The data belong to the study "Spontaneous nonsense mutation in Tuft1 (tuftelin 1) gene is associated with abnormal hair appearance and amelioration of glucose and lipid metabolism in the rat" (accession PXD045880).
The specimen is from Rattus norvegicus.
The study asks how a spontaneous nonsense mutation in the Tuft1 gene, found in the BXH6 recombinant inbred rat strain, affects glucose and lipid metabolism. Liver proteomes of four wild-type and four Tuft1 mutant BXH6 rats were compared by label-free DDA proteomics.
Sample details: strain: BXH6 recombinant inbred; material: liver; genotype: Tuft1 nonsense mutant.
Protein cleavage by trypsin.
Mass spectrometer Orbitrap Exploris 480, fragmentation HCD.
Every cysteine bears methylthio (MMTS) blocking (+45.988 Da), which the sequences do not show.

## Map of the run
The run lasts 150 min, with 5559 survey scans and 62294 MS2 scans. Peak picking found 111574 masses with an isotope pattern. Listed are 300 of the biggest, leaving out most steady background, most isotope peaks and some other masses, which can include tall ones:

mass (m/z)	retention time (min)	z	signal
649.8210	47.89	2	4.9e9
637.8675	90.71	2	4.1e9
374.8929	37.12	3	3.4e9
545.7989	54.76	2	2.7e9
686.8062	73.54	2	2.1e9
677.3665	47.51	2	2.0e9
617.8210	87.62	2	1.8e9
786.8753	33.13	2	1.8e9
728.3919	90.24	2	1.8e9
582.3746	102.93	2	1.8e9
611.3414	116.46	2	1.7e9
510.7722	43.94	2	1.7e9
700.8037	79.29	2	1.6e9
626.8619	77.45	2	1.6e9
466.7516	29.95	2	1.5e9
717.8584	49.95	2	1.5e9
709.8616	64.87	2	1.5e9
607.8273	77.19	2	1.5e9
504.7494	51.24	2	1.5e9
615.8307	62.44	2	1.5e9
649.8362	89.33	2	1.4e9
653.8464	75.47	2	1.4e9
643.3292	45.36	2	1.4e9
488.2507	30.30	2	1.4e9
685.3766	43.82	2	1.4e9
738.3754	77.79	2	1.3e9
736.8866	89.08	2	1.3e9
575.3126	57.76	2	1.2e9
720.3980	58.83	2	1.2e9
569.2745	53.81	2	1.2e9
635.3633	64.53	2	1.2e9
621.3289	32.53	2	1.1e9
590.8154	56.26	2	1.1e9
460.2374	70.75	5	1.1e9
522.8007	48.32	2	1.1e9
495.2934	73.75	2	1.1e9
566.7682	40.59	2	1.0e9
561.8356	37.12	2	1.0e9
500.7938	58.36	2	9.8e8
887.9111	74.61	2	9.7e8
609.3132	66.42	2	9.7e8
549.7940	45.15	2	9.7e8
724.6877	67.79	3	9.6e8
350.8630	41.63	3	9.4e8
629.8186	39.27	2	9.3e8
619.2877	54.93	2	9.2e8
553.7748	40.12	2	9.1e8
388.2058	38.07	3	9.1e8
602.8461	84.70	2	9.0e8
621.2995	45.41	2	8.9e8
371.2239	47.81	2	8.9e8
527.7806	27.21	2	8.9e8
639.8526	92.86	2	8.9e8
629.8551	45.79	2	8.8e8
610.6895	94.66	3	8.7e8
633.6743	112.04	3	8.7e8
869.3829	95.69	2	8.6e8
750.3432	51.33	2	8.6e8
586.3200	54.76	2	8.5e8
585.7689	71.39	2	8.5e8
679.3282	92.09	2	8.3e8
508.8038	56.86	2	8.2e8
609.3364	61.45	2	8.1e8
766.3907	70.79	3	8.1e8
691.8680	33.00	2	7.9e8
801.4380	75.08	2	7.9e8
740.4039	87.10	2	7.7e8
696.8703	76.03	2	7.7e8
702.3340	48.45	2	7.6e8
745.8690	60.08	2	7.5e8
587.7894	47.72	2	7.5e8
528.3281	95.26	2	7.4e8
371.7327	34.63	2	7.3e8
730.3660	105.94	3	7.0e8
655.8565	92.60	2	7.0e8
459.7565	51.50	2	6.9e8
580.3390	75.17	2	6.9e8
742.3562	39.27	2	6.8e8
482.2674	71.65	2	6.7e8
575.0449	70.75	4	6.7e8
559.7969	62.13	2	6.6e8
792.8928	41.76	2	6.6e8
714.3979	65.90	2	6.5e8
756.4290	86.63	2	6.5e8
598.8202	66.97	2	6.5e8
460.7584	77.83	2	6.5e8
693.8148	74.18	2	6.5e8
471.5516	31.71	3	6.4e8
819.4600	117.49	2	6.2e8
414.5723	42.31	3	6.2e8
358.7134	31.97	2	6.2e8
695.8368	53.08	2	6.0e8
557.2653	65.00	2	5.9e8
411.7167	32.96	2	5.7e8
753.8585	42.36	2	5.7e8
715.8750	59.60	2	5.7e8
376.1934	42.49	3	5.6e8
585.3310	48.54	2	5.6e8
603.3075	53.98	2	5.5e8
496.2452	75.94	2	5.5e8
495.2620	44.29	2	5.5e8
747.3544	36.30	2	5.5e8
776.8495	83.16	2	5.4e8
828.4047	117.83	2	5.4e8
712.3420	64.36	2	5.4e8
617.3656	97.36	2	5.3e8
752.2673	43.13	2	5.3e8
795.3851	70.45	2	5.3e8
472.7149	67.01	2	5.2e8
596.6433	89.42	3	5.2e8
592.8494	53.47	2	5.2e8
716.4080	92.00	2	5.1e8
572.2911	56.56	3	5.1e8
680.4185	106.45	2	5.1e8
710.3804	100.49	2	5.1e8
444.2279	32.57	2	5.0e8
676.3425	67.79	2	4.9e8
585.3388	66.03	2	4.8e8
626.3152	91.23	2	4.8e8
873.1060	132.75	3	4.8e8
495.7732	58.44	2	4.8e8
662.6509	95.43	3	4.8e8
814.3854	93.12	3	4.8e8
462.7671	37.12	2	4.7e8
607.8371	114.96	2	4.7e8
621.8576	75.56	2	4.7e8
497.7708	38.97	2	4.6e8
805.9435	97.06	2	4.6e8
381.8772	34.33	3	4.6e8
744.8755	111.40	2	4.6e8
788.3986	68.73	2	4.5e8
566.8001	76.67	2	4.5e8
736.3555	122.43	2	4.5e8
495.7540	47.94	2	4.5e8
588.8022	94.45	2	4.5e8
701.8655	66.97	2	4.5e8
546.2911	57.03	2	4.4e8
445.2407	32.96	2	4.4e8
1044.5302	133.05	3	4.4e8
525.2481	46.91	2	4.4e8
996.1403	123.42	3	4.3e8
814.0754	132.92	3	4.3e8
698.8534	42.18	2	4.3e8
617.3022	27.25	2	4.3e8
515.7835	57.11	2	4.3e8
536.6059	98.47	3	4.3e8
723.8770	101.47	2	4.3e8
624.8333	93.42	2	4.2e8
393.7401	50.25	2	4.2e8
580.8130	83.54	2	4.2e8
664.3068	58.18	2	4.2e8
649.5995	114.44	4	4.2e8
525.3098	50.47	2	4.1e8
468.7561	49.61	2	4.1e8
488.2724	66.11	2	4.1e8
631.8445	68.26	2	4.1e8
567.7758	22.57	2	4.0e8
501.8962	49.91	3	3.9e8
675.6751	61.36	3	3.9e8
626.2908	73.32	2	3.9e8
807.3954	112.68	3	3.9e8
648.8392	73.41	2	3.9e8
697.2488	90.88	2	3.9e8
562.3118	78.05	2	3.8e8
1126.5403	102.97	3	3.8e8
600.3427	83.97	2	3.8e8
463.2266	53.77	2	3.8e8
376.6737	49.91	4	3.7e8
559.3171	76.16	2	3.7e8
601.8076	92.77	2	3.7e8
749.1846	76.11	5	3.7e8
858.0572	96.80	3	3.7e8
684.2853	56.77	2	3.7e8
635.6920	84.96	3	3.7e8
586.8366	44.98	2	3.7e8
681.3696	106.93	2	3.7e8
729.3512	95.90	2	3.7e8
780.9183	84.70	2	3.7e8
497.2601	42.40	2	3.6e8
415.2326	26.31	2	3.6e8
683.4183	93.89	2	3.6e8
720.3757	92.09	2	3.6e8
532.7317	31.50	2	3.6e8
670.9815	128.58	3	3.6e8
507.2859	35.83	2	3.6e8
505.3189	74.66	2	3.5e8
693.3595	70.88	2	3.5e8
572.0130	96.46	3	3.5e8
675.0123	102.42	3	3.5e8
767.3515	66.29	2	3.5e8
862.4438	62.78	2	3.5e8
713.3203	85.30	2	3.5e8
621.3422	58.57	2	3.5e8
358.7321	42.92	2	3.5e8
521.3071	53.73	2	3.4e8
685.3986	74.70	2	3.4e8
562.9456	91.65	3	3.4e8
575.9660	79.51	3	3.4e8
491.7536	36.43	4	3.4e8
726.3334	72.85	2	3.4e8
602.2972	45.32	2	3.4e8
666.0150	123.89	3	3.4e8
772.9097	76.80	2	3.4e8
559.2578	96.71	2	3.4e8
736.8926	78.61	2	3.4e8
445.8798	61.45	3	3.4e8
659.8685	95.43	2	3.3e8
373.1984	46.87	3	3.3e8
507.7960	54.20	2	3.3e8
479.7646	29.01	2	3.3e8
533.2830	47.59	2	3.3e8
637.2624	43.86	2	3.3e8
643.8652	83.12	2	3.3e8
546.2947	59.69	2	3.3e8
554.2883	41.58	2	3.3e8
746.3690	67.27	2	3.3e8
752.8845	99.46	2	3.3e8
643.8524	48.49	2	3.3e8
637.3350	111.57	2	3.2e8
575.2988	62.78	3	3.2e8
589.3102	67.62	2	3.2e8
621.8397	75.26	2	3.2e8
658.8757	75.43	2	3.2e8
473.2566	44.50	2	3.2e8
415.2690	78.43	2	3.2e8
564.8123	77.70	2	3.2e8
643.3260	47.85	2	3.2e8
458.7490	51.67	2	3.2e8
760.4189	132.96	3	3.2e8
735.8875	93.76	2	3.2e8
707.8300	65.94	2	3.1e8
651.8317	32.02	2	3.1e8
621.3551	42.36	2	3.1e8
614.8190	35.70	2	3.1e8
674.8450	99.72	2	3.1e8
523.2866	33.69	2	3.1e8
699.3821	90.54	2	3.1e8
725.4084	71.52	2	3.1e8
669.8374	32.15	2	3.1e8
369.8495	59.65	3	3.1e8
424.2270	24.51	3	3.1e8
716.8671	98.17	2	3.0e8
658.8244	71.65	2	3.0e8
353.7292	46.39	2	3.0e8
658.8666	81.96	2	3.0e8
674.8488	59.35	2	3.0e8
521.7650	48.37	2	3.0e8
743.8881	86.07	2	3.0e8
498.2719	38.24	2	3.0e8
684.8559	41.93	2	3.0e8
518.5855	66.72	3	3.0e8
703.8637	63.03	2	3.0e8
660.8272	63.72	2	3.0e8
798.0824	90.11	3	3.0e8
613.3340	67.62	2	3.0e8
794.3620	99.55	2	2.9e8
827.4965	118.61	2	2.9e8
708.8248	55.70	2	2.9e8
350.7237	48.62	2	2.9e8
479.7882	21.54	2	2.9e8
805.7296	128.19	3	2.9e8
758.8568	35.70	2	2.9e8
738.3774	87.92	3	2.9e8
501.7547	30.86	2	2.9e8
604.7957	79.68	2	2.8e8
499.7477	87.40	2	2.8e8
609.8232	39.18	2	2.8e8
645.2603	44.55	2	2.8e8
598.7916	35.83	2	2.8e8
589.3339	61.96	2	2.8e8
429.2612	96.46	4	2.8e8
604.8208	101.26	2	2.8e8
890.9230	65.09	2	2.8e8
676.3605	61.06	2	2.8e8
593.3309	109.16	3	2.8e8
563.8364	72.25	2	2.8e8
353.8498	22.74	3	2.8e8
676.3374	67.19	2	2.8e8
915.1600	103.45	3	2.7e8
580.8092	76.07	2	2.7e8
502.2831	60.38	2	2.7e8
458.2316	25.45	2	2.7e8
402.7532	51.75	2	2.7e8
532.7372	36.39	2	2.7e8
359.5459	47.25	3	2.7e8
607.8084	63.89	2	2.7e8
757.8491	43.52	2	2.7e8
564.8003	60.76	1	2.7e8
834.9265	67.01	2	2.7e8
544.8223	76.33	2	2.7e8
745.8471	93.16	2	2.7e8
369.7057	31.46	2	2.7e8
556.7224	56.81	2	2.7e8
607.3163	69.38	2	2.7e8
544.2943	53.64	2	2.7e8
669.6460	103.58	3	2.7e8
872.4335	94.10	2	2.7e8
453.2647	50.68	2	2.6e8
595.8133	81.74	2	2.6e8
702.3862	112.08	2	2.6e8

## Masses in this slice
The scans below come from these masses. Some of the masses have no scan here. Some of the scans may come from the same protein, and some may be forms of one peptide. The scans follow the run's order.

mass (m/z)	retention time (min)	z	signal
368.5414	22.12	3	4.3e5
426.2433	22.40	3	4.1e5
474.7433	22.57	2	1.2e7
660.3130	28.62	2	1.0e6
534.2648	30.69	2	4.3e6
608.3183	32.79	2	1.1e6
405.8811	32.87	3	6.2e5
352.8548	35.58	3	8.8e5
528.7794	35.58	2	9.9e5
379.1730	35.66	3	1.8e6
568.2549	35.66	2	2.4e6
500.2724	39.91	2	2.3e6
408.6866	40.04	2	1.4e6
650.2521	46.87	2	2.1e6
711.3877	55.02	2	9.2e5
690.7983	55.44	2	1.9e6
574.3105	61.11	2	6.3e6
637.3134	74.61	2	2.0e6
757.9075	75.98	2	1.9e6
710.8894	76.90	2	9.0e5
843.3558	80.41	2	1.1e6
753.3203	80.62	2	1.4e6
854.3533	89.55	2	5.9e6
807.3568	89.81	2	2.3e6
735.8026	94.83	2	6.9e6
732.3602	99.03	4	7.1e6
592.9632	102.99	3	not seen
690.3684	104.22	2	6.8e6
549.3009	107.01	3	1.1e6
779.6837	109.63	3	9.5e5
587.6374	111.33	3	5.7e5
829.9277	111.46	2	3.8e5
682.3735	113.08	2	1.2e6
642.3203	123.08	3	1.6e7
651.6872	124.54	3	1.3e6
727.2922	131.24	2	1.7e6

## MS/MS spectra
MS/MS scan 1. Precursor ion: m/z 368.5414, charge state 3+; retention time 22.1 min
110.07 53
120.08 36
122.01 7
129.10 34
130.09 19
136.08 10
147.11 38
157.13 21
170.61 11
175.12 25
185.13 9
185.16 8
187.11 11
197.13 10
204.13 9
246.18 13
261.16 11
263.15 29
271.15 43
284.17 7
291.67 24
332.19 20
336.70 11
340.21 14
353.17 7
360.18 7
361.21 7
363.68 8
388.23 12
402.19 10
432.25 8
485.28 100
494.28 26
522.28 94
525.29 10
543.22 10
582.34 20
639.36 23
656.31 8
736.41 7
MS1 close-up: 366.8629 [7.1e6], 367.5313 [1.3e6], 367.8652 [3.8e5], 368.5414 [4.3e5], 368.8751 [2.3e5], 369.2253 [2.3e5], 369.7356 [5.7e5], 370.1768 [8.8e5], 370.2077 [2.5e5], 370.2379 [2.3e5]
Rank 1: RGGPPGPPVNR (very high)
Fragment annotation: 175.12 is y1; 197.13 is int(PV); 271.15 is b3; 291.67 is y5^2; 388.23 is y3; 485.28 is y4; 494.28 is a6; 522.28 is b6; 582.34 is y5; 639.36 is y6; 736.41 is y7

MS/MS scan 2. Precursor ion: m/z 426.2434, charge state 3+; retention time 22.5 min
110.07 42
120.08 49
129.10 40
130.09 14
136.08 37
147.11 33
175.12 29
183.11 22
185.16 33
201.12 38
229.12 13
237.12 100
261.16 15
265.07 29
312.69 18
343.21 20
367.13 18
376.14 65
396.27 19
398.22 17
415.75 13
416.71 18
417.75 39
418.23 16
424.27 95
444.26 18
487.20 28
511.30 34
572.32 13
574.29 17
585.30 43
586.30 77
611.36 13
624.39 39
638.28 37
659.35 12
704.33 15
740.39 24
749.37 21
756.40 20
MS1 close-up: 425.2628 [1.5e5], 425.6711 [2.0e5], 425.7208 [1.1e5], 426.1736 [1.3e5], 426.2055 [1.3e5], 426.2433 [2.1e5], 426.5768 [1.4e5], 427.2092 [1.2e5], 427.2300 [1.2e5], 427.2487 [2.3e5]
Rank 1: RPVAPPSQTPAR (very high)
Fragment annotation: 175.12 is y1; 261.16 is b5^2; 343.21 is y3; 396.27 is a4; 424.27 is b4; 444.26 is y4; 572.32 is y5; 659.35 is y6; 756.40 is y7

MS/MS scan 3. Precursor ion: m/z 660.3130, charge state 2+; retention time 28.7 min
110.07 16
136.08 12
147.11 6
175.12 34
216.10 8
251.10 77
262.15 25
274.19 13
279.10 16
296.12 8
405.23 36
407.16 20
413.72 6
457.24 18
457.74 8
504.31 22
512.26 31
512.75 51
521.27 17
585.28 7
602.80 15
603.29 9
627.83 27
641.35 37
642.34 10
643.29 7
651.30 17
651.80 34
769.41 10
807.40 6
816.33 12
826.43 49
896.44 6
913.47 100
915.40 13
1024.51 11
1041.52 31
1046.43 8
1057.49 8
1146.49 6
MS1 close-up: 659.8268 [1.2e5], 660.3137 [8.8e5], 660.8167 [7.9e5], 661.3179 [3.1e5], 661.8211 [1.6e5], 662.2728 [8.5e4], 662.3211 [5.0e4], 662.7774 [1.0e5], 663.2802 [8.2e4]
Rank 1: DYQSGQHVMVR (very high)
Fragment annotation: 110.07 is imm H; 136.08 is imm Y; 175.12 is y1; 216.10 is int(QS); 251.10 is a2; 274.19 is y2; 279.10 is b2; 405.23 is y3; 407.16 is b3; 413.72 is y7^2; 457.24 is y8^2; 512.26 is y9-18^2; 512.75 is y9-17^2; 521.27 is y9^2; 602.80 is y10^2; 641.35 is y5; 651.30 is p-18^2; 651.80 is p-17^2; 769.41 is y6; 816.33 is b7; 826.43 is y7; 896.44 is y8-17; 913.47 is y8; 915.40 is b8; 1024.51 is y9-17; 1041.52 is y9; 1046.43 is b9

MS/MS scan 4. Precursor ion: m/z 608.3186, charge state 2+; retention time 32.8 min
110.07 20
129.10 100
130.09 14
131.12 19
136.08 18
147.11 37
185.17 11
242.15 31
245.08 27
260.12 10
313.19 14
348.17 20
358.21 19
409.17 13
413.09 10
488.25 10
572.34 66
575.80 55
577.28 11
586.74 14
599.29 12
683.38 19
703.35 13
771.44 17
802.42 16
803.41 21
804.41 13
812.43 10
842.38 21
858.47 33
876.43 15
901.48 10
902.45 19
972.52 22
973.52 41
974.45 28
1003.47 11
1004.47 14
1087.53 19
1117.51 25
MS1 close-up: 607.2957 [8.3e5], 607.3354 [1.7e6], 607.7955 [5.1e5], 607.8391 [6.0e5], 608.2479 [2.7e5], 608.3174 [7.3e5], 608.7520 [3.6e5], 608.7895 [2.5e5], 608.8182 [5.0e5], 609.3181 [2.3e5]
Rank 1: EDLSAQPVQTK (high)
Fragment annotation: 129.10 is y1-18; 130.09 is y1-17; 147.11 is y1; 245.08 is b2; 358.21 is y3-18; 572.34 is y5; 683.38 is y6-17; 771.44 is y7; 858.47 is y8

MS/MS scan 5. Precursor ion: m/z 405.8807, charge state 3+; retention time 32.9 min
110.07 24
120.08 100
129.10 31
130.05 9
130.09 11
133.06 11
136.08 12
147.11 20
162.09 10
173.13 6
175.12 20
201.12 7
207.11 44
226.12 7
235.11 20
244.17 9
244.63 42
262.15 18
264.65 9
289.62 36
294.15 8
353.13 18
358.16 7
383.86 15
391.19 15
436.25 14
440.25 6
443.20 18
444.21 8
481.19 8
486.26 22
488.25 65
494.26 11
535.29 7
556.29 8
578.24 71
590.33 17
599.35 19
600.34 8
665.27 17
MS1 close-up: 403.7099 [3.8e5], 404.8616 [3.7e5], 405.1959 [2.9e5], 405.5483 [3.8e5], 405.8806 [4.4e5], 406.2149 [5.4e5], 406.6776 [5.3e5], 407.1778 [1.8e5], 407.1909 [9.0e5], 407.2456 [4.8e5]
Rank 1: KLEDLEPESR (very high)
Fragment annotation: 175.12 is y1; 244.63 is y4^2; 262.15 is y2; 358.16 is int(LED); 391.19 is y3; 486.26 is b4; 488.25 is y4

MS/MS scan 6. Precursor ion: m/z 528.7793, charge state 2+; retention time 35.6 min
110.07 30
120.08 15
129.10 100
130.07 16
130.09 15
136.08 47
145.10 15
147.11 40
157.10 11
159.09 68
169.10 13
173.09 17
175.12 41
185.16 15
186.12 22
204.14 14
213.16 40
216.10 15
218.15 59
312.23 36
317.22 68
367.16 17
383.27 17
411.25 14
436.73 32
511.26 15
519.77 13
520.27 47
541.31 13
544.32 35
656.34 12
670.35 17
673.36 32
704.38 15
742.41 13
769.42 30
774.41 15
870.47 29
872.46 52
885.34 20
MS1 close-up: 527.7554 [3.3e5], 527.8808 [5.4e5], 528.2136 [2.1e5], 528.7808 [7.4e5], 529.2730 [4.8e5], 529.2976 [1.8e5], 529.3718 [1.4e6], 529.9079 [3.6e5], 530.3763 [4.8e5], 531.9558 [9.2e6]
Rank 1: WTVEHSLGK (very high)
Fragment annotation: 110.07 is imm H; 129.10 is y1-18; 130.09 is y1-17; 147.11 is y1; 159.09 is imm W; 186.12 is y2-18; 204.14 is y2; 317.22 is y3; 519.77 is p-18^2; 520.27 is p-17^2; 541.31 is y5; 670.35 is y6; 769.42 is y7; 870.47 is y8

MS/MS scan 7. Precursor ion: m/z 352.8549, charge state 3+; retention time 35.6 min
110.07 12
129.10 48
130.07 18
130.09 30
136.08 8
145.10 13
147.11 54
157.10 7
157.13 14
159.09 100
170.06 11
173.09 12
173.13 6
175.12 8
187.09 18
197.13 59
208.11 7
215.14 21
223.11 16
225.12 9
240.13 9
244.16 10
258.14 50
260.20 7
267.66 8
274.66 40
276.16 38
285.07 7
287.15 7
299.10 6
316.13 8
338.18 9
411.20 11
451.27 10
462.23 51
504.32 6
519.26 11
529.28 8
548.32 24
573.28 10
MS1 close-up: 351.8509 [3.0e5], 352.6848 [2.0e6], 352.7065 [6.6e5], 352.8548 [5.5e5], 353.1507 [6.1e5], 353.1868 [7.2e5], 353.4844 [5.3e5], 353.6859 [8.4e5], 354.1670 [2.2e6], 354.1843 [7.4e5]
Rank 1: WTVEHSLGK (low)
Fragment annotation: 110.07 is imm H; 129.10 is y1-18; 130.09 is y1-17; 147.11 is y1; 159.09 is imm W; 240.13 is int(SLG-18); 258.14 is int(SLG); 338.18 is int(HSL)

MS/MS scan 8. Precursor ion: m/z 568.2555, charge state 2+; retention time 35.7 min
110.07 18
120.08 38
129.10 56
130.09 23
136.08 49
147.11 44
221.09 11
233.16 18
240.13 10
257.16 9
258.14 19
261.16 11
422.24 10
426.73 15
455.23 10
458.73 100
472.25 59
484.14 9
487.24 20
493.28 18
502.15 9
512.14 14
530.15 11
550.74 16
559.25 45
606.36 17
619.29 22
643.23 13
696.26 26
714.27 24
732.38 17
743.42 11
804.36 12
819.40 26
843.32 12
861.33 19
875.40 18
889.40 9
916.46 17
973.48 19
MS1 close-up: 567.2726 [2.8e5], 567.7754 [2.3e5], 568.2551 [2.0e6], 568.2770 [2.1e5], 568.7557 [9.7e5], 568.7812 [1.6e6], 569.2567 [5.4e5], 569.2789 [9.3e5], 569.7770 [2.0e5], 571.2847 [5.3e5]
Rank 1: ECNHLAFQK (very high)
Fragment annotation: 110.07 is imm H; 120.08 is imm F; 129.10 is y1-18; 130.09 is y1-17; 147.11 is y1; 257.16 is y2-18; 258.14 is y2-17; 422.24 is y3; 493.28 is y4; 502.15 is a4; 512.14 is b4-18; 530.15 is b4; 559.25 is p-18^2; 606.36 is y5; 643.23 is b5; 696.26 is b6-18; 714.27 is b6; 743.42 is y6; 843.32 is b7-18; 861.33 is b7

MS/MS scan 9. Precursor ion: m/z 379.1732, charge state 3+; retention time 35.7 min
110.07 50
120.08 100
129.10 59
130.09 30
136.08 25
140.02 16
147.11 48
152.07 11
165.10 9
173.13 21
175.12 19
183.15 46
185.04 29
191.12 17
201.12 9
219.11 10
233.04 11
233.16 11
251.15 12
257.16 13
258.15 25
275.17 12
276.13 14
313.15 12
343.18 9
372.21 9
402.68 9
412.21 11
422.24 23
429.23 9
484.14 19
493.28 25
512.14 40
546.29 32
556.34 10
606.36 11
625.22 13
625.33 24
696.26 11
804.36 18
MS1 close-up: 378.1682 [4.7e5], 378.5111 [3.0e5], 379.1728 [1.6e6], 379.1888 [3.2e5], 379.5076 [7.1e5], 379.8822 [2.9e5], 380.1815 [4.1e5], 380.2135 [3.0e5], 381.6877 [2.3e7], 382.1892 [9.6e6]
Same neutral mass as scan 8, in a different charge state and at about the same time. Shared peaks include scan 8's y1, y3, y4 and y5.
Rank 1: ECNHLAFQK (very high)
Fragment annotation: 110.07 is imm H; 120.08 is imm F; 129.10 is y1-18; 130.09 is y1-17; 147.11 is y1; 191.12 is int(AF-28); 219.11 is int(AF); 251.15 is int(HL); 257.16 is y2-18; 258.15 is y2-17; 275.17 is y2; 276.13 is int(FQ); 372.21 is y6^2; 422.24 is y3; 429.23 is y7^2; 493.28 is y4; 512.14 is b4-18; 606.36 is y5; 625.22 is b5-18; 696.26 is b6-18

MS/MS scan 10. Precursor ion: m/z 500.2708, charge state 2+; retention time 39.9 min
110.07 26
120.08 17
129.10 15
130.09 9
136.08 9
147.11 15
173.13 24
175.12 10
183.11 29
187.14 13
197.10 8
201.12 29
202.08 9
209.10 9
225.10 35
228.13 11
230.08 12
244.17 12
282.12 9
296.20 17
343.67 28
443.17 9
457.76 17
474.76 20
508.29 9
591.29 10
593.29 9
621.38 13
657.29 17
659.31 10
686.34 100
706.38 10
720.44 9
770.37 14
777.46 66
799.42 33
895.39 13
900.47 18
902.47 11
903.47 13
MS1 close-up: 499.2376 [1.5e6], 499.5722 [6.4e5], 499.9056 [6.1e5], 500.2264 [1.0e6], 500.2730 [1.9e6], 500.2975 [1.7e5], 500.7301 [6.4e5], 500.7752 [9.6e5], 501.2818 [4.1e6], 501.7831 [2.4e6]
Rank 1: VTLPEDTPK (very high)
Fragment annotation: 129.10 is y1-18; 130.09 is y1-17; 147.11 is y1; 173.13 is a2; 183.11 is b2-18; 201.12 is b2; 244.17 is y2; 296.20 is b3-18; 343.67 is y6^2; 686.34 is y6; 799.42 is y7; 900.47 is y8

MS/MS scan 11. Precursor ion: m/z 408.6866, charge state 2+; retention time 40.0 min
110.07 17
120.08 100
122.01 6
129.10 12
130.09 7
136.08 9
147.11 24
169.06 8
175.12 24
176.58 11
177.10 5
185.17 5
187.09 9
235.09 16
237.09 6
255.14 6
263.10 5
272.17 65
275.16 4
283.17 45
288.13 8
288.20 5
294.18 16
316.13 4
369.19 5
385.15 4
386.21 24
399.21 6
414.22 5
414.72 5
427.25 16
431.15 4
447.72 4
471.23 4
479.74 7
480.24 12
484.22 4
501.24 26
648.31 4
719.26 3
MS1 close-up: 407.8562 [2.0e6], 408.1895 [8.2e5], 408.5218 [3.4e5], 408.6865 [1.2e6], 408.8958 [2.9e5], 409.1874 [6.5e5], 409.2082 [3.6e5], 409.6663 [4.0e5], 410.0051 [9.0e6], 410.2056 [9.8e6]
Rank 1: [-17.0265]-QGFDNPR (very high)
Fragment annotation: 120.08 is imm F; 169.06 is b2; 175.12 is y1; 255.14 is y2-17; 263.10 is int(FD); 272.17 is y2; 288.13 is a3; 316.13 is b3; 369.19 is y3-17; 386.21 is y3; 431.15 is b4; 501.24 is y4; 648.31 is y5

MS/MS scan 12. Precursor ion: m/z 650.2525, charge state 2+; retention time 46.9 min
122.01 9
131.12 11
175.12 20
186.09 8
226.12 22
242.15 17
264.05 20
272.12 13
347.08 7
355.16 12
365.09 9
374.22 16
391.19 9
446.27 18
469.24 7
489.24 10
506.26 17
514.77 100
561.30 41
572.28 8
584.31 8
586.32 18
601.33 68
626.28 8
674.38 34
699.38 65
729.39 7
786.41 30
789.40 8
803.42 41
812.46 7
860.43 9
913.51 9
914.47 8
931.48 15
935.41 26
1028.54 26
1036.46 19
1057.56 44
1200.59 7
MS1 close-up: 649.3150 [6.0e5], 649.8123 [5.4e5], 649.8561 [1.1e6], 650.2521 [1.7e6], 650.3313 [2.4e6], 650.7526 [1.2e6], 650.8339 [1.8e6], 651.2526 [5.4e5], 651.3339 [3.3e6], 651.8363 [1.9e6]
Rank 1: CNTCGQPITDR (very high)
Fragment annotation: 122.01 is a1; 175.12 is y1; 264.05 is b2; 347.08 is b3-18; 365.09 is b3; 391.19 is y3; 601.33 is y5; 729.39 is y6; 786.41 is y7; 935.41 is y8; 1036.46 is y9

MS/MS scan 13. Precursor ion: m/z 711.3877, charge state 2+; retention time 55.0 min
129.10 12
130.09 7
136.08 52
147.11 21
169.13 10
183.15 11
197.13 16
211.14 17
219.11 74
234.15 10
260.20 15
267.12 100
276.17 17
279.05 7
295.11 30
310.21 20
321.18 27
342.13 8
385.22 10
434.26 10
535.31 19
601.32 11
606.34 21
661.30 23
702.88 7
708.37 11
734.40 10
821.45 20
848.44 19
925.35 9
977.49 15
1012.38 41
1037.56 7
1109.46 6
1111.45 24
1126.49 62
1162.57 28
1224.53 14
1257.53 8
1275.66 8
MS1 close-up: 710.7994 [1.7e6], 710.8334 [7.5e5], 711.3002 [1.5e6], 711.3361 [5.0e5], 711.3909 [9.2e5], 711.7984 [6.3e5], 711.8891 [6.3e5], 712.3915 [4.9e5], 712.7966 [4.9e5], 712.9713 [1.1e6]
Rank 1: RVEPPELPEDLK (high)
Fragment annotation: 129.10 is y1-18; 130.09 is y1-17; 147.11 is y1; 260.20 is y2; 385.22 is b3; 601.32 is y5; 708.37 is b6; 821.45 is b7; 1037.56 is y9; 1162.57 is b10; 1275.66 is b11
Probably co-isolated: YMCENQATISSK, 2+, precursor 710.80. Ions: 234.15 is y2; 295.11 is b2; 321.18 is y3; 434.26 is y4; 535.31 is y5; 606.34 is y6; 734.40 is y7; 848.44 is y8; 977.49 is y9; 1126.49 is y10; 1257.53 is y11

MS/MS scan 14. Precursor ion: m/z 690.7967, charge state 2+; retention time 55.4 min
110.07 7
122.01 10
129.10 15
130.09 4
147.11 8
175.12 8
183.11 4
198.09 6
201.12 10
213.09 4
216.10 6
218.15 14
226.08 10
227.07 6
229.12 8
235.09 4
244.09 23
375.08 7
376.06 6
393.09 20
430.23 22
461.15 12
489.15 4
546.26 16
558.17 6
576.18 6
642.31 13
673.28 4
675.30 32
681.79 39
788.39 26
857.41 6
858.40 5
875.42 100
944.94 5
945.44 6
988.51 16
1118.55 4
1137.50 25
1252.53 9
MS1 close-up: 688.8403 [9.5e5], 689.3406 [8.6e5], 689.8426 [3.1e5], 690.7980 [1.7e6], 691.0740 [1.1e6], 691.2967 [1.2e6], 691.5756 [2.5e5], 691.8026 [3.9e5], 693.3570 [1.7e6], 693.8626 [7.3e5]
Rank 1: QDCISLEDQQR (very high)
Fragment annotation: 175.12 is y1; 183.11 is int(IS-18); 201.12 is int(IS); 216.10 is a2; 226.08 is b2-18; 227.07 is b2-17; 244.09 is b2; 375.08 is b3-18; 376.06 is b3-17; 393.09 is b3; 489.15 is b4-17; 546.26 is y4; 576.18 is b5-17; 675.30 is y5; 681.79 is p-18^2; 788.39 is y6; 857.41 is y7-18; 858.40 is y7-17; 875.42 is y7; 988.51 is y8; 1137.50 is y9; 1252.53 is y10

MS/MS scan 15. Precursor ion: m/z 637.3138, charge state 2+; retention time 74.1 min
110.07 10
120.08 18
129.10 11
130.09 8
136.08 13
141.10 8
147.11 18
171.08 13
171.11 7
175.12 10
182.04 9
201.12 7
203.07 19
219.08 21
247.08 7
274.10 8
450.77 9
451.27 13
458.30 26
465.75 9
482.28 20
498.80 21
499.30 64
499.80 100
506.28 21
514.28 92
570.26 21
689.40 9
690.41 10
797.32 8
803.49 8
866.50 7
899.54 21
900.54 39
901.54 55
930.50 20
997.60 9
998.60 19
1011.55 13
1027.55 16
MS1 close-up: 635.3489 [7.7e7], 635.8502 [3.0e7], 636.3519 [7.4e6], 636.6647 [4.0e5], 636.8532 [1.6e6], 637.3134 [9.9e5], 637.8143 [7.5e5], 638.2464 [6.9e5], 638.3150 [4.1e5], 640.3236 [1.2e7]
Rank 1: DMPPLM[+15.9949]DPTLK (high)
Fragment annotation: 129.10 is y1-18; 130.09 is y1-17; 147.11 is y1; 219.08 is a2; 247.08 is b2; 458.30 is y4; 465.75 is y8^2; 482.28 is y9-64^2; 514.28 is y9^2; 570.26 is int(PPLM[+15.9949]D); 866.50 is y8-64; 930.50 is y8; 1027.55 is y9

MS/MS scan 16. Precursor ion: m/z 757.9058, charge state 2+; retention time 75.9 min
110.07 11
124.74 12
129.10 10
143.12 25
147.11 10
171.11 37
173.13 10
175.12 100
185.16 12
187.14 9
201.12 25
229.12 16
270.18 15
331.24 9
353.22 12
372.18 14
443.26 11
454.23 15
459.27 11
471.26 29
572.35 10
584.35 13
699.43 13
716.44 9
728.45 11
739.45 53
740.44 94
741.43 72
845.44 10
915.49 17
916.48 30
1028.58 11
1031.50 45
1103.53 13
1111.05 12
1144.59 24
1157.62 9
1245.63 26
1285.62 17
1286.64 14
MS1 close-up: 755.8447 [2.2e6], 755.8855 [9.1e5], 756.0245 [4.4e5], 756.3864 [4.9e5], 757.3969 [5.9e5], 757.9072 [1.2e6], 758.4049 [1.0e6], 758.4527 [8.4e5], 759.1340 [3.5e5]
Rank 1: AVVTLDANDDGILAK (very high)
Fragment annotation: 129.10 is y1-18; 143.12 is a2; 147.11 is y1; 171.11 is b2; 201.12 is y2-17; 270.18 is b3; 331.24 is y3; 353.22 is b4-18; 845.44 is y8; 916.48 is y9; 1031.50 is y10; 1144.59 is y11; 1245.63 is y12

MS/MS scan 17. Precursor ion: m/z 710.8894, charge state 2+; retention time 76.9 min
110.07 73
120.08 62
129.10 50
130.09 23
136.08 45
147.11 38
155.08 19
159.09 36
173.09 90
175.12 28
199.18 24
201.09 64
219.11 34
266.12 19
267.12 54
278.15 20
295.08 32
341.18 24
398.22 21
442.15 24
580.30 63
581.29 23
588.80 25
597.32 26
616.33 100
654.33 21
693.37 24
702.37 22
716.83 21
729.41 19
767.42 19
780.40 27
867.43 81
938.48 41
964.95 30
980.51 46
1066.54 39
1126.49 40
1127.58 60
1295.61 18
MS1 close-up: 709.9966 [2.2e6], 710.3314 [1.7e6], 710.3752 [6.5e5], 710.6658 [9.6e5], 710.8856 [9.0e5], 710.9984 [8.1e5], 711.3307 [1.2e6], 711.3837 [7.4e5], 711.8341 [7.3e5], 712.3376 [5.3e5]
Rank 1: LLQQGNAVFQFR (very high)
Fragment annotation: 120.08 is imm F; 175.12 is y1; 199.18 is a2; 597.32 is y4; 702.37 is p-17^2; 767.42 is y6; 938.48 is y8; 1066.54 is y9

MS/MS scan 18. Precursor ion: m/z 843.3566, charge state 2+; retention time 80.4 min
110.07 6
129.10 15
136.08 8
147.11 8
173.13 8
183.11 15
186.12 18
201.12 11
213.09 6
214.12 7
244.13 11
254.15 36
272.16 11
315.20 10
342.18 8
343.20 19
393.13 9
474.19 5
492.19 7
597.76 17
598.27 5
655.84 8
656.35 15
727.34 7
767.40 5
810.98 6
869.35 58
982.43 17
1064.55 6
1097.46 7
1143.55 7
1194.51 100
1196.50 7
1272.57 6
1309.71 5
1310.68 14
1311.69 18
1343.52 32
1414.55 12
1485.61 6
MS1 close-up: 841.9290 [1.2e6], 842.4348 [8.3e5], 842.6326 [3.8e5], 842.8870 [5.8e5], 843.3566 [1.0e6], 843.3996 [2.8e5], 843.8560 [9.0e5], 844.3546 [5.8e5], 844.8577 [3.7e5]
Rank 1: VTAACPDLPCSQSSSK (very high)
Fragment annotation: 129.10 is y1-18; 147.11 is y1; 173.13 is a2; 183.11 is b2-18; 201.12 is b2; 213.09 is int(PD); 244.13 is int(TAA); 254.15 is b3-18; 272.16 is b3; 315.20 is a4; 343.20 is b4; 393.13 is int(TAAC); 474.19 is b5-18; 492.19 is b5; 597.76 is y11^2; 869.35 is y8; 982.43 is y9; 1097.46 is y10; 1194.51 is y11; 1343.52 is y12; 1414.55 is y13

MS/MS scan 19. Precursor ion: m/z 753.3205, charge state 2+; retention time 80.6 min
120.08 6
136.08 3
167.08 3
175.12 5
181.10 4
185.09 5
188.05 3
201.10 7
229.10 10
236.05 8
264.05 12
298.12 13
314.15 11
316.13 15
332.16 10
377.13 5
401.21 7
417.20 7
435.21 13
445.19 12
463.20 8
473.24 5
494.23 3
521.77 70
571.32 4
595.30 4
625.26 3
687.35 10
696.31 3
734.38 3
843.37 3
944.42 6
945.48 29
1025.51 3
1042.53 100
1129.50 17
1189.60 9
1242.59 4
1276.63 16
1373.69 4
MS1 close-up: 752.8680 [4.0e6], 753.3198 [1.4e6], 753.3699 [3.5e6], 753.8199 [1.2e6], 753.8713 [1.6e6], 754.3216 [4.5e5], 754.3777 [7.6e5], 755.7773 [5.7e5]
Rank 1: NCIGQTFAMSEMK (very high)
Fragment annotation: 120.08 is imm F; 236.05 is a2; 264.05 is b2; 377.13 is b3; 494.23 is y4; 625.26 is y5; 696.31 is y6; 843.37 is y7; 944.42 is y8; 1129.50 is y10; 1242.59 is y11

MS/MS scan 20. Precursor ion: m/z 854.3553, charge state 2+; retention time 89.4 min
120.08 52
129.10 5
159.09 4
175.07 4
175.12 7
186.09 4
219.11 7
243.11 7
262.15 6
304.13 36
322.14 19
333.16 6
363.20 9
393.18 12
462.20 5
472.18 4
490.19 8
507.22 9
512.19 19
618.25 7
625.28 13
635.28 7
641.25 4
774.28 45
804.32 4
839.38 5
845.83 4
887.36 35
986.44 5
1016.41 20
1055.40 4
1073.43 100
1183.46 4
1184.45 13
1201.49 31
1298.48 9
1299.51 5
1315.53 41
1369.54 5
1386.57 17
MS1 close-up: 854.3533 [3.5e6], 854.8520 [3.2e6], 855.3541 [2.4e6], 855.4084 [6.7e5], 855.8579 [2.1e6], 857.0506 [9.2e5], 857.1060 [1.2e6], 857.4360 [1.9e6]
Rank 1: SSFANQGEICLCTSR (very high)
Fragment annotation: 120.08 is imm F; 175.07 is b2; 175.12 is y1; 186.09 is int(AN); 219.11 is int(FA); 243.11 is int(NQ); 262.15 is y2; 304.13 is b3-18; 322.14 is b3; 333.16 is int(FAN); 363.20 is y3; 393.18 is b4; 490.19 is b5-17; 507.22 is b5; 512.19 is y4; 618.25 is b6-17; 625.28 is y5; 635.28 is b6; 774.28 is y6; 804.32 is b8-17; 845.83 is p-17^2; 887.36 is y7; 1016.41 is y8; 1073.43 is y9; 1184.45 is y10-17; 1201.49 is y10; 1315.53 is y11; 1369.54 is y12-17; 1386.57 is y12

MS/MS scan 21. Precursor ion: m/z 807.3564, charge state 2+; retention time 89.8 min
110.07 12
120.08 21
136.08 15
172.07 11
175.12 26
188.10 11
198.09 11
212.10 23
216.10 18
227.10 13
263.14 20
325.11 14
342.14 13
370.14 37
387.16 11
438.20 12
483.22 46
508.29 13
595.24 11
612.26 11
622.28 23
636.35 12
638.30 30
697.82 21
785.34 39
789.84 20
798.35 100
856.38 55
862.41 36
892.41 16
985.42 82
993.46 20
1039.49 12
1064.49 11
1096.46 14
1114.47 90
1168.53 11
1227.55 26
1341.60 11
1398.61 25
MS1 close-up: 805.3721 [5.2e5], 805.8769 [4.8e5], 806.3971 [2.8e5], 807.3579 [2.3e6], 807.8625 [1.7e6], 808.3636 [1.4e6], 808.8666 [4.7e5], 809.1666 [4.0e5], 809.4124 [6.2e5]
Rank 1: QSGNLEEACQSFVR (very high)
Fragment annotation: 120.08 is imm F; 172.07 is int(GN); 175.12 is y1; 188.10 is a2; 198.09 is b2-18; 216.10 is b2; 370.14 is b4-17; 387.16 is b4; 483.22 is b5-17; 508.29 is y4; 612.26 is b6-17; 636.35 is y5; 785.34 is y6; 798.35 is p-18^2; 856.38 is y7; 985.42 is y8; 1096.46 is y9-18; 1114.47 is y9; 1227.55 is y10; 1398.61 is y12

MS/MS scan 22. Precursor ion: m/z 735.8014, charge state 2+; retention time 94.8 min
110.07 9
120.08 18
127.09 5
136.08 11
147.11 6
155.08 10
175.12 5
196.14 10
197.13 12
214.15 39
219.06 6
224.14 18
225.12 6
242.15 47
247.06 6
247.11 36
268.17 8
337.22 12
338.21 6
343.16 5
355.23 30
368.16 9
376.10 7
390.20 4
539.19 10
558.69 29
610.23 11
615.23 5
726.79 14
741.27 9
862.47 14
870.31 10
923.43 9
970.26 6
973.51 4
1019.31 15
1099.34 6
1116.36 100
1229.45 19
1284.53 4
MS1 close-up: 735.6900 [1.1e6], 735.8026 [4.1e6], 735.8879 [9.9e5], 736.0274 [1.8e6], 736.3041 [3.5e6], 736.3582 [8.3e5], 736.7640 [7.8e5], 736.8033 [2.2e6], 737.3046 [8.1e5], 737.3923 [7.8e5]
Rank 1: QLLPCEMACNEK (very high)
Fragment annotation: 147.11 is y1; 214.15 is a2; 224.14 is b2-18; 225.12 is b2-17; 242.15 is b2; 337.22 is b3-18; 338.21 is b3-17; 355.23 is b3; 376.10 is int(PCE); 390.20 is y3; 539.19 is y4; 558.69 is y9^2; 610.23 is y5; 615.23 is y10^2; 726.79 is p-18^2; 741.27 is y6; 870.31 is y7; 1019.31 is y8; 1099.34 is y9-17; 1116.36 is y9; 1229.45 is y10

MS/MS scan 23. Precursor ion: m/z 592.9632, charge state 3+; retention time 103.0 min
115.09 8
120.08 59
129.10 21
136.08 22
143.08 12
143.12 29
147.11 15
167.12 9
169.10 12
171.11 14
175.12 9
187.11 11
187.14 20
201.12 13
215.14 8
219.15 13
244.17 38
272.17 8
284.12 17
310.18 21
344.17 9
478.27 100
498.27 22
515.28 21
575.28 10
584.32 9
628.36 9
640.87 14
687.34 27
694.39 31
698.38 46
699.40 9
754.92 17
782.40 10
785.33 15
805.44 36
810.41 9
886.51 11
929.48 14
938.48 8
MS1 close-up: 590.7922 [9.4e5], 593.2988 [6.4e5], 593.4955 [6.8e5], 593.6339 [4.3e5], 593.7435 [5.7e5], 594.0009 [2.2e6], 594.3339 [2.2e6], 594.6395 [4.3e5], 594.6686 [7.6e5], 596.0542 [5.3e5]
Rank 1: M[+15.9949]M[+15.9949]FPVFLGQPVPPER (high)
Fragment annotation: 120.08 is imm F; 175.12 is y1; 498.27 is y4; 694.39 is y6; 785.33 is b6

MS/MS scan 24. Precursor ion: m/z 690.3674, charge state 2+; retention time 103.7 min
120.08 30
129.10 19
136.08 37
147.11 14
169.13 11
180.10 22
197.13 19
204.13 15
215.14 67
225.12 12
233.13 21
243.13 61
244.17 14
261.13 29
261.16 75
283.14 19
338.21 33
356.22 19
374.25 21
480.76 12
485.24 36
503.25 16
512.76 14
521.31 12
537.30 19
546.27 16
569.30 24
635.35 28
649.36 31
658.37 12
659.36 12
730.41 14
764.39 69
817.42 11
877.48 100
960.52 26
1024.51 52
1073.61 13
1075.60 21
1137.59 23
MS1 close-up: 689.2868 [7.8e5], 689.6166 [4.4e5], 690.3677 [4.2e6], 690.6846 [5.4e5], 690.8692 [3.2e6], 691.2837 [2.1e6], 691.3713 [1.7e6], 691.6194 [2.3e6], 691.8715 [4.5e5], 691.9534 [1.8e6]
Rank 1: ELLM[+15.9949]LENFIGGK (very high)
Fragment annotation: 120.08 is imm F; 129.10 is y1-18; 147.11 is y1; 204.13 is y2; 215.14 is a2; 225.12 is b2-18; 233.13 is int(LM[+15.9949]-28); 243.13 is b2; 261.13 is int(LM[+15.9949]); 261.16 is y3; 338.21 is b3-18; 356.22 is b3; 374.25 is y4; 480.76 is y9-64^2; 485.24 is b4-18; 503.25 is b4; 512.76 is y9^2; 521.31 is y5; 537.30 is y10-64^2; 569.30 is y10^2; 635.35 is y6; 658.37 is p-64^2; 764.39 is y7; 877.48 is y8; 960.52 is y9-64; 1024.51 is y9; 1137.59 is y10

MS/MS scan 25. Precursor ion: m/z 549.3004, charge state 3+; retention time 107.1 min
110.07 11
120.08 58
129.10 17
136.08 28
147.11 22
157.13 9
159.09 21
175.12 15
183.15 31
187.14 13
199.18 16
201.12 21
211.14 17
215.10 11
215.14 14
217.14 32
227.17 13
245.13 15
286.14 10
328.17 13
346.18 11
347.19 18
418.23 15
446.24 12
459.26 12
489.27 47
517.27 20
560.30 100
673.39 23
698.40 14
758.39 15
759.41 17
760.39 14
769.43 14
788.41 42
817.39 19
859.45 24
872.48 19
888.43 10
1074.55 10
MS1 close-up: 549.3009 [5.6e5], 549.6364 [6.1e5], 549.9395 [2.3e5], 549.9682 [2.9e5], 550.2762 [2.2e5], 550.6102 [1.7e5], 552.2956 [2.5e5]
Rank 1: MLTLLGSAADIAAAAEK (very high)
Fragment annotation: 129.10 is y1-18; 147.11 is y1; 187.14 is int(LT-28); 199.18 is int(LL-28); 215.14 is int(LT); 217.14 is a2; 227.17 is int(LL); 245.13 is b2; 328.17 is b3-18; 346.18 is b3; 347.19 is y3; 418.23 is y4; 459.26 is b4; 489.27 is y5; 560.30 is y6; 673.39 is y7; 698.40 is b7-18; 769.43 is b8-18; 788.41 is y8; 859.45 is y9; 1074.55 is y12

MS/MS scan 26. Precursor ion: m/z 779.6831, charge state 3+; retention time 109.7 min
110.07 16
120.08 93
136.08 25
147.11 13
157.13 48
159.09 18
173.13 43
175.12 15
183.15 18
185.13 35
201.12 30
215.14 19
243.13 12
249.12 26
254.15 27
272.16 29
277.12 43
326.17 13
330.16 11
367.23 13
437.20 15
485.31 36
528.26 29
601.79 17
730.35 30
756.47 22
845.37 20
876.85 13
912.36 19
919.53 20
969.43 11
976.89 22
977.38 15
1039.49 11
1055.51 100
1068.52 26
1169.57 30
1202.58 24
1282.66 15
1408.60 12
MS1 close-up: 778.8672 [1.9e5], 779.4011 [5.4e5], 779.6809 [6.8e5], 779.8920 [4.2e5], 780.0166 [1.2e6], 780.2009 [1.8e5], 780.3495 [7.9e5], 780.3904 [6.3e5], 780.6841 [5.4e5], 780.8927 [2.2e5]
Rank 1: ALSIEADDNGCFPLDGHVLCR (high)
Fragment annotation: 110.07 is imm H; 120.08 is imm F; 157.13 is a2; 173.13 is int(LS-28); 175.12 is y1; 185.13 is b2; 201.12 is int(LS); 215.14 is int(IE-28); 243.13 is int(IE); 254.15 is b3-18; 272.16 is b3; 326.17 is int(PLD); 330.16 is int(SIE); 367.23 is b4-18; 437.20 is y3; 528.26 is y9^2; 601.79 is y10^2; 730.35 is y6; 845.37 is y7; 876.85 is y15^2; 912.36 is y16^2; 976.89 is y17^2; 1055.51 is y9; 1202.58 is y10; 1408.60 is y12

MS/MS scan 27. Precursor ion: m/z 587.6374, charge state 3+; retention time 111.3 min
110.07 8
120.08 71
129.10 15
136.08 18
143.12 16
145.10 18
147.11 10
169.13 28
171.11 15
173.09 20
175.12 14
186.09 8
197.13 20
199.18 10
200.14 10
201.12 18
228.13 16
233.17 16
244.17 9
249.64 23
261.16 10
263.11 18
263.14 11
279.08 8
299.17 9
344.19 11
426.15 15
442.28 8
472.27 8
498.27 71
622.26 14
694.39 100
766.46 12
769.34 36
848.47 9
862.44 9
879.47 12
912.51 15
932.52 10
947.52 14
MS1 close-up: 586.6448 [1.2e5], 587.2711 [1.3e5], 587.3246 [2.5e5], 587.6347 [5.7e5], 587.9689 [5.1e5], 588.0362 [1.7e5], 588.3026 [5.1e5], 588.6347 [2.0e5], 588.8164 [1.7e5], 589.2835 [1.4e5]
Against scan 23, the neutral mass is about 15.98 Da lighter. The peaks in common include scan 23's y1, y4 and y6. Shifted by that mass: that scan's b6 to 769.34.
Rank 1: M[+15.9949]MFPVFLGQPVPPER (low); MM[+15.9949]FPVFLGQPVPPER (low)
These differ only in where the modification sits.
Fragment annotation (top candidate): 120.08 is imm F; 143.12 is int(LG-28); 169.13 is int(PV-28); 171.11 is int(LG); 175.12 is y1; 186.09 is int(GQ); 197.13 is int(PV); 233.17 is int(FL-28); 249.64 is y4^2; 261.16 is int(FL); 279.08 is b2; 299.17 is y5^2; 344.19 is int(FPV); 426.15 is b3; 498.27 is y4; 622.26 is b5; 694.39 is y6; 769.34 is b6; 862.44 is y8-17; 879.47 is y8

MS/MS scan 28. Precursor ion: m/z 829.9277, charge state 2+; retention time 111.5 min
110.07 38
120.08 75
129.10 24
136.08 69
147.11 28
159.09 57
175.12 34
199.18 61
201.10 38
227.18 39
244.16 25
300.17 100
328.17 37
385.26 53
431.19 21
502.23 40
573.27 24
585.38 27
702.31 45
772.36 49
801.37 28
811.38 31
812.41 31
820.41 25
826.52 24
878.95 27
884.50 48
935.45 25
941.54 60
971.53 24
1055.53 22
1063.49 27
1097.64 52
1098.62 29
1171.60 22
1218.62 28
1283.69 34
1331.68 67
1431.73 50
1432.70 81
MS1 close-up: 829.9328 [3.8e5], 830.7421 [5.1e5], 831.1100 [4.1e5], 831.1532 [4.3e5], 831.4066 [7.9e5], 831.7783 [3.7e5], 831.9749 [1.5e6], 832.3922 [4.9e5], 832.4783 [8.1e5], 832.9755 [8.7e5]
Rank 1: ILCGEGVDQLSLPLR (high)
Fragment annotation: 175.12 is y1; 199.18 is a2; 227.18 is b2; 385.26 is y3; 585.38 is y5; 826.52 is y7; 941.54 is y8; 1097.64 is y10; 1283.69 is y12; 1432.70 is y13

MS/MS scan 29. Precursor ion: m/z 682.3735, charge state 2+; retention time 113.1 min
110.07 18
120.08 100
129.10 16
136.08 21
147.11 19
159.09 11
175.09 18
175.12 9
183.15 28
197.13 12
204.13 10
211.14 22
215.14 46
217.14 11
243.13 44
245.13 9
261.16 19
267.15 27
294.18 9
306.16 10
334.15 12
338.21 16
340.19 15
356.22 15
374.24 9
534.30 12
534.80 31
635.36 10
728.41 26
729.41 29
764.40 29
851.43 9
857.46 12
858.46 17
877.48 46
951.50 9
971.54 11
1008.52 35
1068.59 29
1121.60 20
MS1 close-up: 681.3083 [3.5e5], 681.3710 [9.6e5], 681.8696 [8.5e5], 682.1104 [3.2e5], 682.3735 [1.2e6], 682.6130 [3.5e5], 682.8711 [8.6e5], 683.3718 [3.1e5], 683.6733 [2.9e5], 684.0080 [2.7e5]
Compared with scan 24, this peptide measures about 15.99 Da lighter. The peaks in common include scan 24's b3, y1, y2, y3, y4, y6, y7 and y8. Moved by the same mass: that scan's y9 to 1008.52, y10 to 1121.60.
Rank 1: ELLMLENFIGGK (very high)
Fragment annotation: 120.08 is imm F; 129.10 is y1-18; 147.11 is y1; 204.13 is y2; 215.14 is a2; 217.14 is int(LM-28); 243.13 is b2; 245.13 is int(LM); 261.16 is y3; 338.21 is b3-18; 356.22 is b3; 374.24 is y4; 635.36 is y6; 764.40 is y7; 877.48 is y8; 1008.52 is y9; 1121.60 is y10

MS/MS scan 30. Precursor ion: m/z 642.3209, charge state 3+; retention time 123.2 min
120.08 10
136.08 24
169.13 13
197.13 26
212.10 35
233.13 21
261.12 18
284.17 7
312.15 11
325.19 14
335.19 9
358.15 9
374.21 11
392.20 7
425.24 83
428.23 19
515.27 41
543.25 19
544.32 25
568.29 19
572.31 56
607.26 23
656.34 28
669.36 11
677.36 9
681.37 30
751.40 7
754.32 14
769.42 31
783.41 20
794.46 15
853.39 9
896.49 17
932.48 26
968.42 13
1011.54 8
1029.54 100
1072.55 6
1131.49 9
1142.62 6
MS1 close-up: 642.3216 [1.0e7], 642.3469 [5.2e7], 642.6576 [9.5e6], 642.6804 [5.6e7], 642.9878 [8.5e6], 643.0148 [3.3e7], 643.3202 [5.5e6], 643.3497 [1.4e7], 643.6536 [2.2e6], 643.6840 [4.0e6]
Rank 1: HGYPLILYDVFPDVCK (very high)
Fragment annotation: 120.08 is imm F; 136.08 is imm Y; 312.15 is int(PDV); 358.15 is b3; 374.21 is int(YPL); 568.29 is b5; 607.26 is y5; 681.37 is b6; 754.32 is y6; 794.46 is b7; 853.39 is y7; 968.42 is y8; 1072.55 is b9; 1131.49 is y9

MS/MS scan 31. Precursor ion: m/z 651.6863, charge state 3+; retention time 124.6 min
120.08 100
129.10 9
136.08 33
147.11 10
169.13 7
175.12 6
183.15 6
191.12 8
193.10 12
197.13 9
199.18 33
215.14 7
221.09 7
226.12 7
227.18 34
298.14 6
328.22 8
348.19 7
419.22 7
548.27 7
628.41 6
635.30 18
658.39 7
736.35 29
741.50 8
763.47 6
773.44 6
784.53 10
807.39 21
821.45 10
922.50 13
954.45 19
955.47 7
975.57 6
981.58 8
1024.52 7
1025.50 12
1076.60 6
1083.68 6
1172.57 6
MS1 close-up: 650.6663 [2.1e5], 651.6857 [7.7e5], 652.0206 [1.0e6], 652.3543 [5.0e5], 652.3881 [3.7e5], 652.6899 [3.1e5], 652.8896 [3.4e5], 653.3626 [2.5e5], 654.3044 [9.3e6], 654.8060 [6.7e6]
Rank 1: LLTPLGSVFAFATSEASNK (very high)
Fragment annotation: 120.08 is imm F; 129.10 is y1-18; 147.11 is y1; 197.13 is int(LT-18); 199.18 is a2; 215.14 is int(LT); 227.18 is b2; 328.22 is b3; 348.19 is y3; 419.22 is y4; 548.27 is y5; 635.30 is y6; 736.35 is y7; 763.47 is b8-18; 807.39 is y8; 954.45 is y9; 981.58 is b10-18; 1025.50 is y10; 1172.57 is y11

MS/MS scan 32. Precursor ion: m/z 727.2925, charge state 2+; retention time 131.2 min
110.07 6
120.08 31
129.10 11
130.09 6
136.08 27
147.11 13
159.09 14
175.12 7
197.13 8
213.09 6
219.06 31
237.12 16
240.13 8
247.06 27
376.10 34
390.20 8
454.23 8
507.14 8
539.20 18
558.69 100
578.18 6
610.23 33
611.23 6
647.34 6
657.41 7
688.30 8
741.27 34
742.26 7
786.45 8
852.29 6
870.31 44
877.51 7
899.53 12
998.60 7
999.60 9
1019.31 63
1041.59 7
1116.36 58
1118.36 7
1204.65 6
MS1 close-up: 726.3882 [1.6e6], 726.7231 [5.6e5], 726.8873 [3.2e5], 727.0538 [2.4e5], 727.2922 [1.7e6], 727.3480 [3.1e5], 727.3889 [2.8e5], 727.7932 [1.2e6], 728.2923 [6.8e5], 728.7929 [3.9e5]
Relative to scan 22, this peptide measures about 17.02 Da lighter. The peaks in common include scan 22's y3, y4, y5, y6, y7, y8, y9 and y9^2.
Rank 1: [-17.0265]-QLLPCEMACNEK (very high)
Fragment annotation: 129.10 is y1-18; 130.09 is y1-17; 147.11 is y1; 197.13 is a2; 219.06 is int(PC-28); 247.06 is int(PC); 376.10 is int(PCE); 390.20 is y3; 539.20 is y4; 558.69 is y9^2; 578.18 is int(PCEMA); 610.23 is y5; 741.27 is y6; 870.31 is y7; 1019.31 is y8; 1116.36 is y9

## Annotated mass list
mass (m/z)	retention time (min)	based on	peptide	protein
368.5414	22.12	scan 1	RGGPPGPPVNR	Eif4g1
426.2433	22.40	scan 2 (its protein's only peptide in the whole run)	RPVAPPSQTPAR	Tssc4 (rests on one peptide)
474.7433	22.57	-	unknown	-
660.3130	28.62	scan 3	DYQSGQHVMVR	Nsf
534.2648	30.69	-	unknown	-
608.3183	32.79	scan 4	EDLSAQPVQTK	-
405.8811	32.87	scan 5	KLEDLEPESR	Mrpl54
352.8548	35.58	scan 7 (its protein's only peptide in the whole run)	WTVEHSLGK (uncertain)	Uqcc4, if the peptide is right (rests on one peptide)
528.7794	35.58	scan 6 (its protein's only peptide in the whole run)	WTVEHSLGK	Uqcc4 (rests on one peptide)
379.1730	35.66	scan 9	ECNHLAFQK	Naxd
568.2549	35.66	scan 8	ECNHLAFQK	Naxd
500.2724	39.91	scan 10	VTLPEDTPK	Bombesin receptor-activated protein C6orf89 homolog (Q6P6G2)
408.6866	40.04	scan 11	[-17.0265]-QGFDNPR	Nsdhl
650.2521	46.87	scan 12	CNTCGQPITDR	Zyx
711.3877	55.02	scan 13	RVEPPELPEDLK	Them6
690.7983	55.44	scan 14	QDCISLEDQQR	Dtx3l
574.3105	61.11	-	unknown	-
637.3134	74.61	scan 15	DMPPLM[+15.9949]DPTLK	Gstt3
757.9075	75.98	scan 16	AVVTLDANDDGILAK	Dihydrolipoamide acetyltransferase component of pyruvate dehydrogenase complex (A6HNQ4)
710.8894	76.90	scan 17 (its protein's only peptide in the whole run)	LLQQGNAVFQFR	Dolk (rests on one peptide)
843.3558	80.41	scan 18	VTAACPDLPCSQSSSK	Rtp3
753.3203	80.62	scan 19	NCIGQTFAMSEMK	Cyp4f1 (or a close relative)
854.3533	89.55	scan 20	SSFANQGEICLCTSR	Aldh8a1
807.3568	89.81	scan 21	QSGNLEEACQSFVR	Dtx3l
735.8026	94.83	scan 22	QLLPCEMACNEK	Nans
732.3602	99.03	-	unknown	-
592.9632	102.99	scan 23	M[+15.9949]M[+15.9949]FPVFLGQPVPPER	Gstt3
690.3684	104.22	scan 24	ELLM[+15.9949]LENFIGGK	Aldh8a1
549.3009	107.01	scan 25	MLTLLGSAADIAAAAEK	Dtx3l
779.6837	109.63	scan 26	ALSIEADDNGCFPLDGHVLCR	Zyx
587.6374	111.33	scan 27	M[+15.9949]MFPVFLGQPVPPER (site uncertain)	Gstt3
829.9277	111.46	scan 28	ILCGEGVDQLSLPLR	Aldh8a1
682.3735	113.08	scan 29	ELLMLENFIGGK	Aldh8a1
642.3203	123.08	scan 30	HGYPLILYDVFPDVCK	Hibadh
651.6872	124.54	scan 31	LLTPLGSVFAFATSEASNK	Gltpd2
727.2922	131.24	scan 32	[-17.0265]-QLLPCEMACNEK	Nans

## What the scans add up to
- Scans 12 and 26: 2 peptides of Zyxin (Zyx, D4A7U1). These scans cover residues 539-549 and 638-658 of its 667 residues.
- Scans 14, 21 and 25: 3 peptides of E3 ubiquitin-protein ligase (Dtx3l, D3Z8X6). These scans cover residues 332-345, 356-366 and 389-405 of its 803 residues.
- Scans 15, 23 and 27: 2 peptides of glutathione transferase (Gstt3, A0A8I6GKZ0). These scans cover residues 175-189 and 276-286 of its 298 residues.
- Scans 20, 24, 28 and 29: 3 peptides of 2-aminomuconic semialdehyde dehydrogenase (Aldh8a1, D3ZXY4). These scans cover residues 6-17, 278-292 and 352-366 of its 487 residues.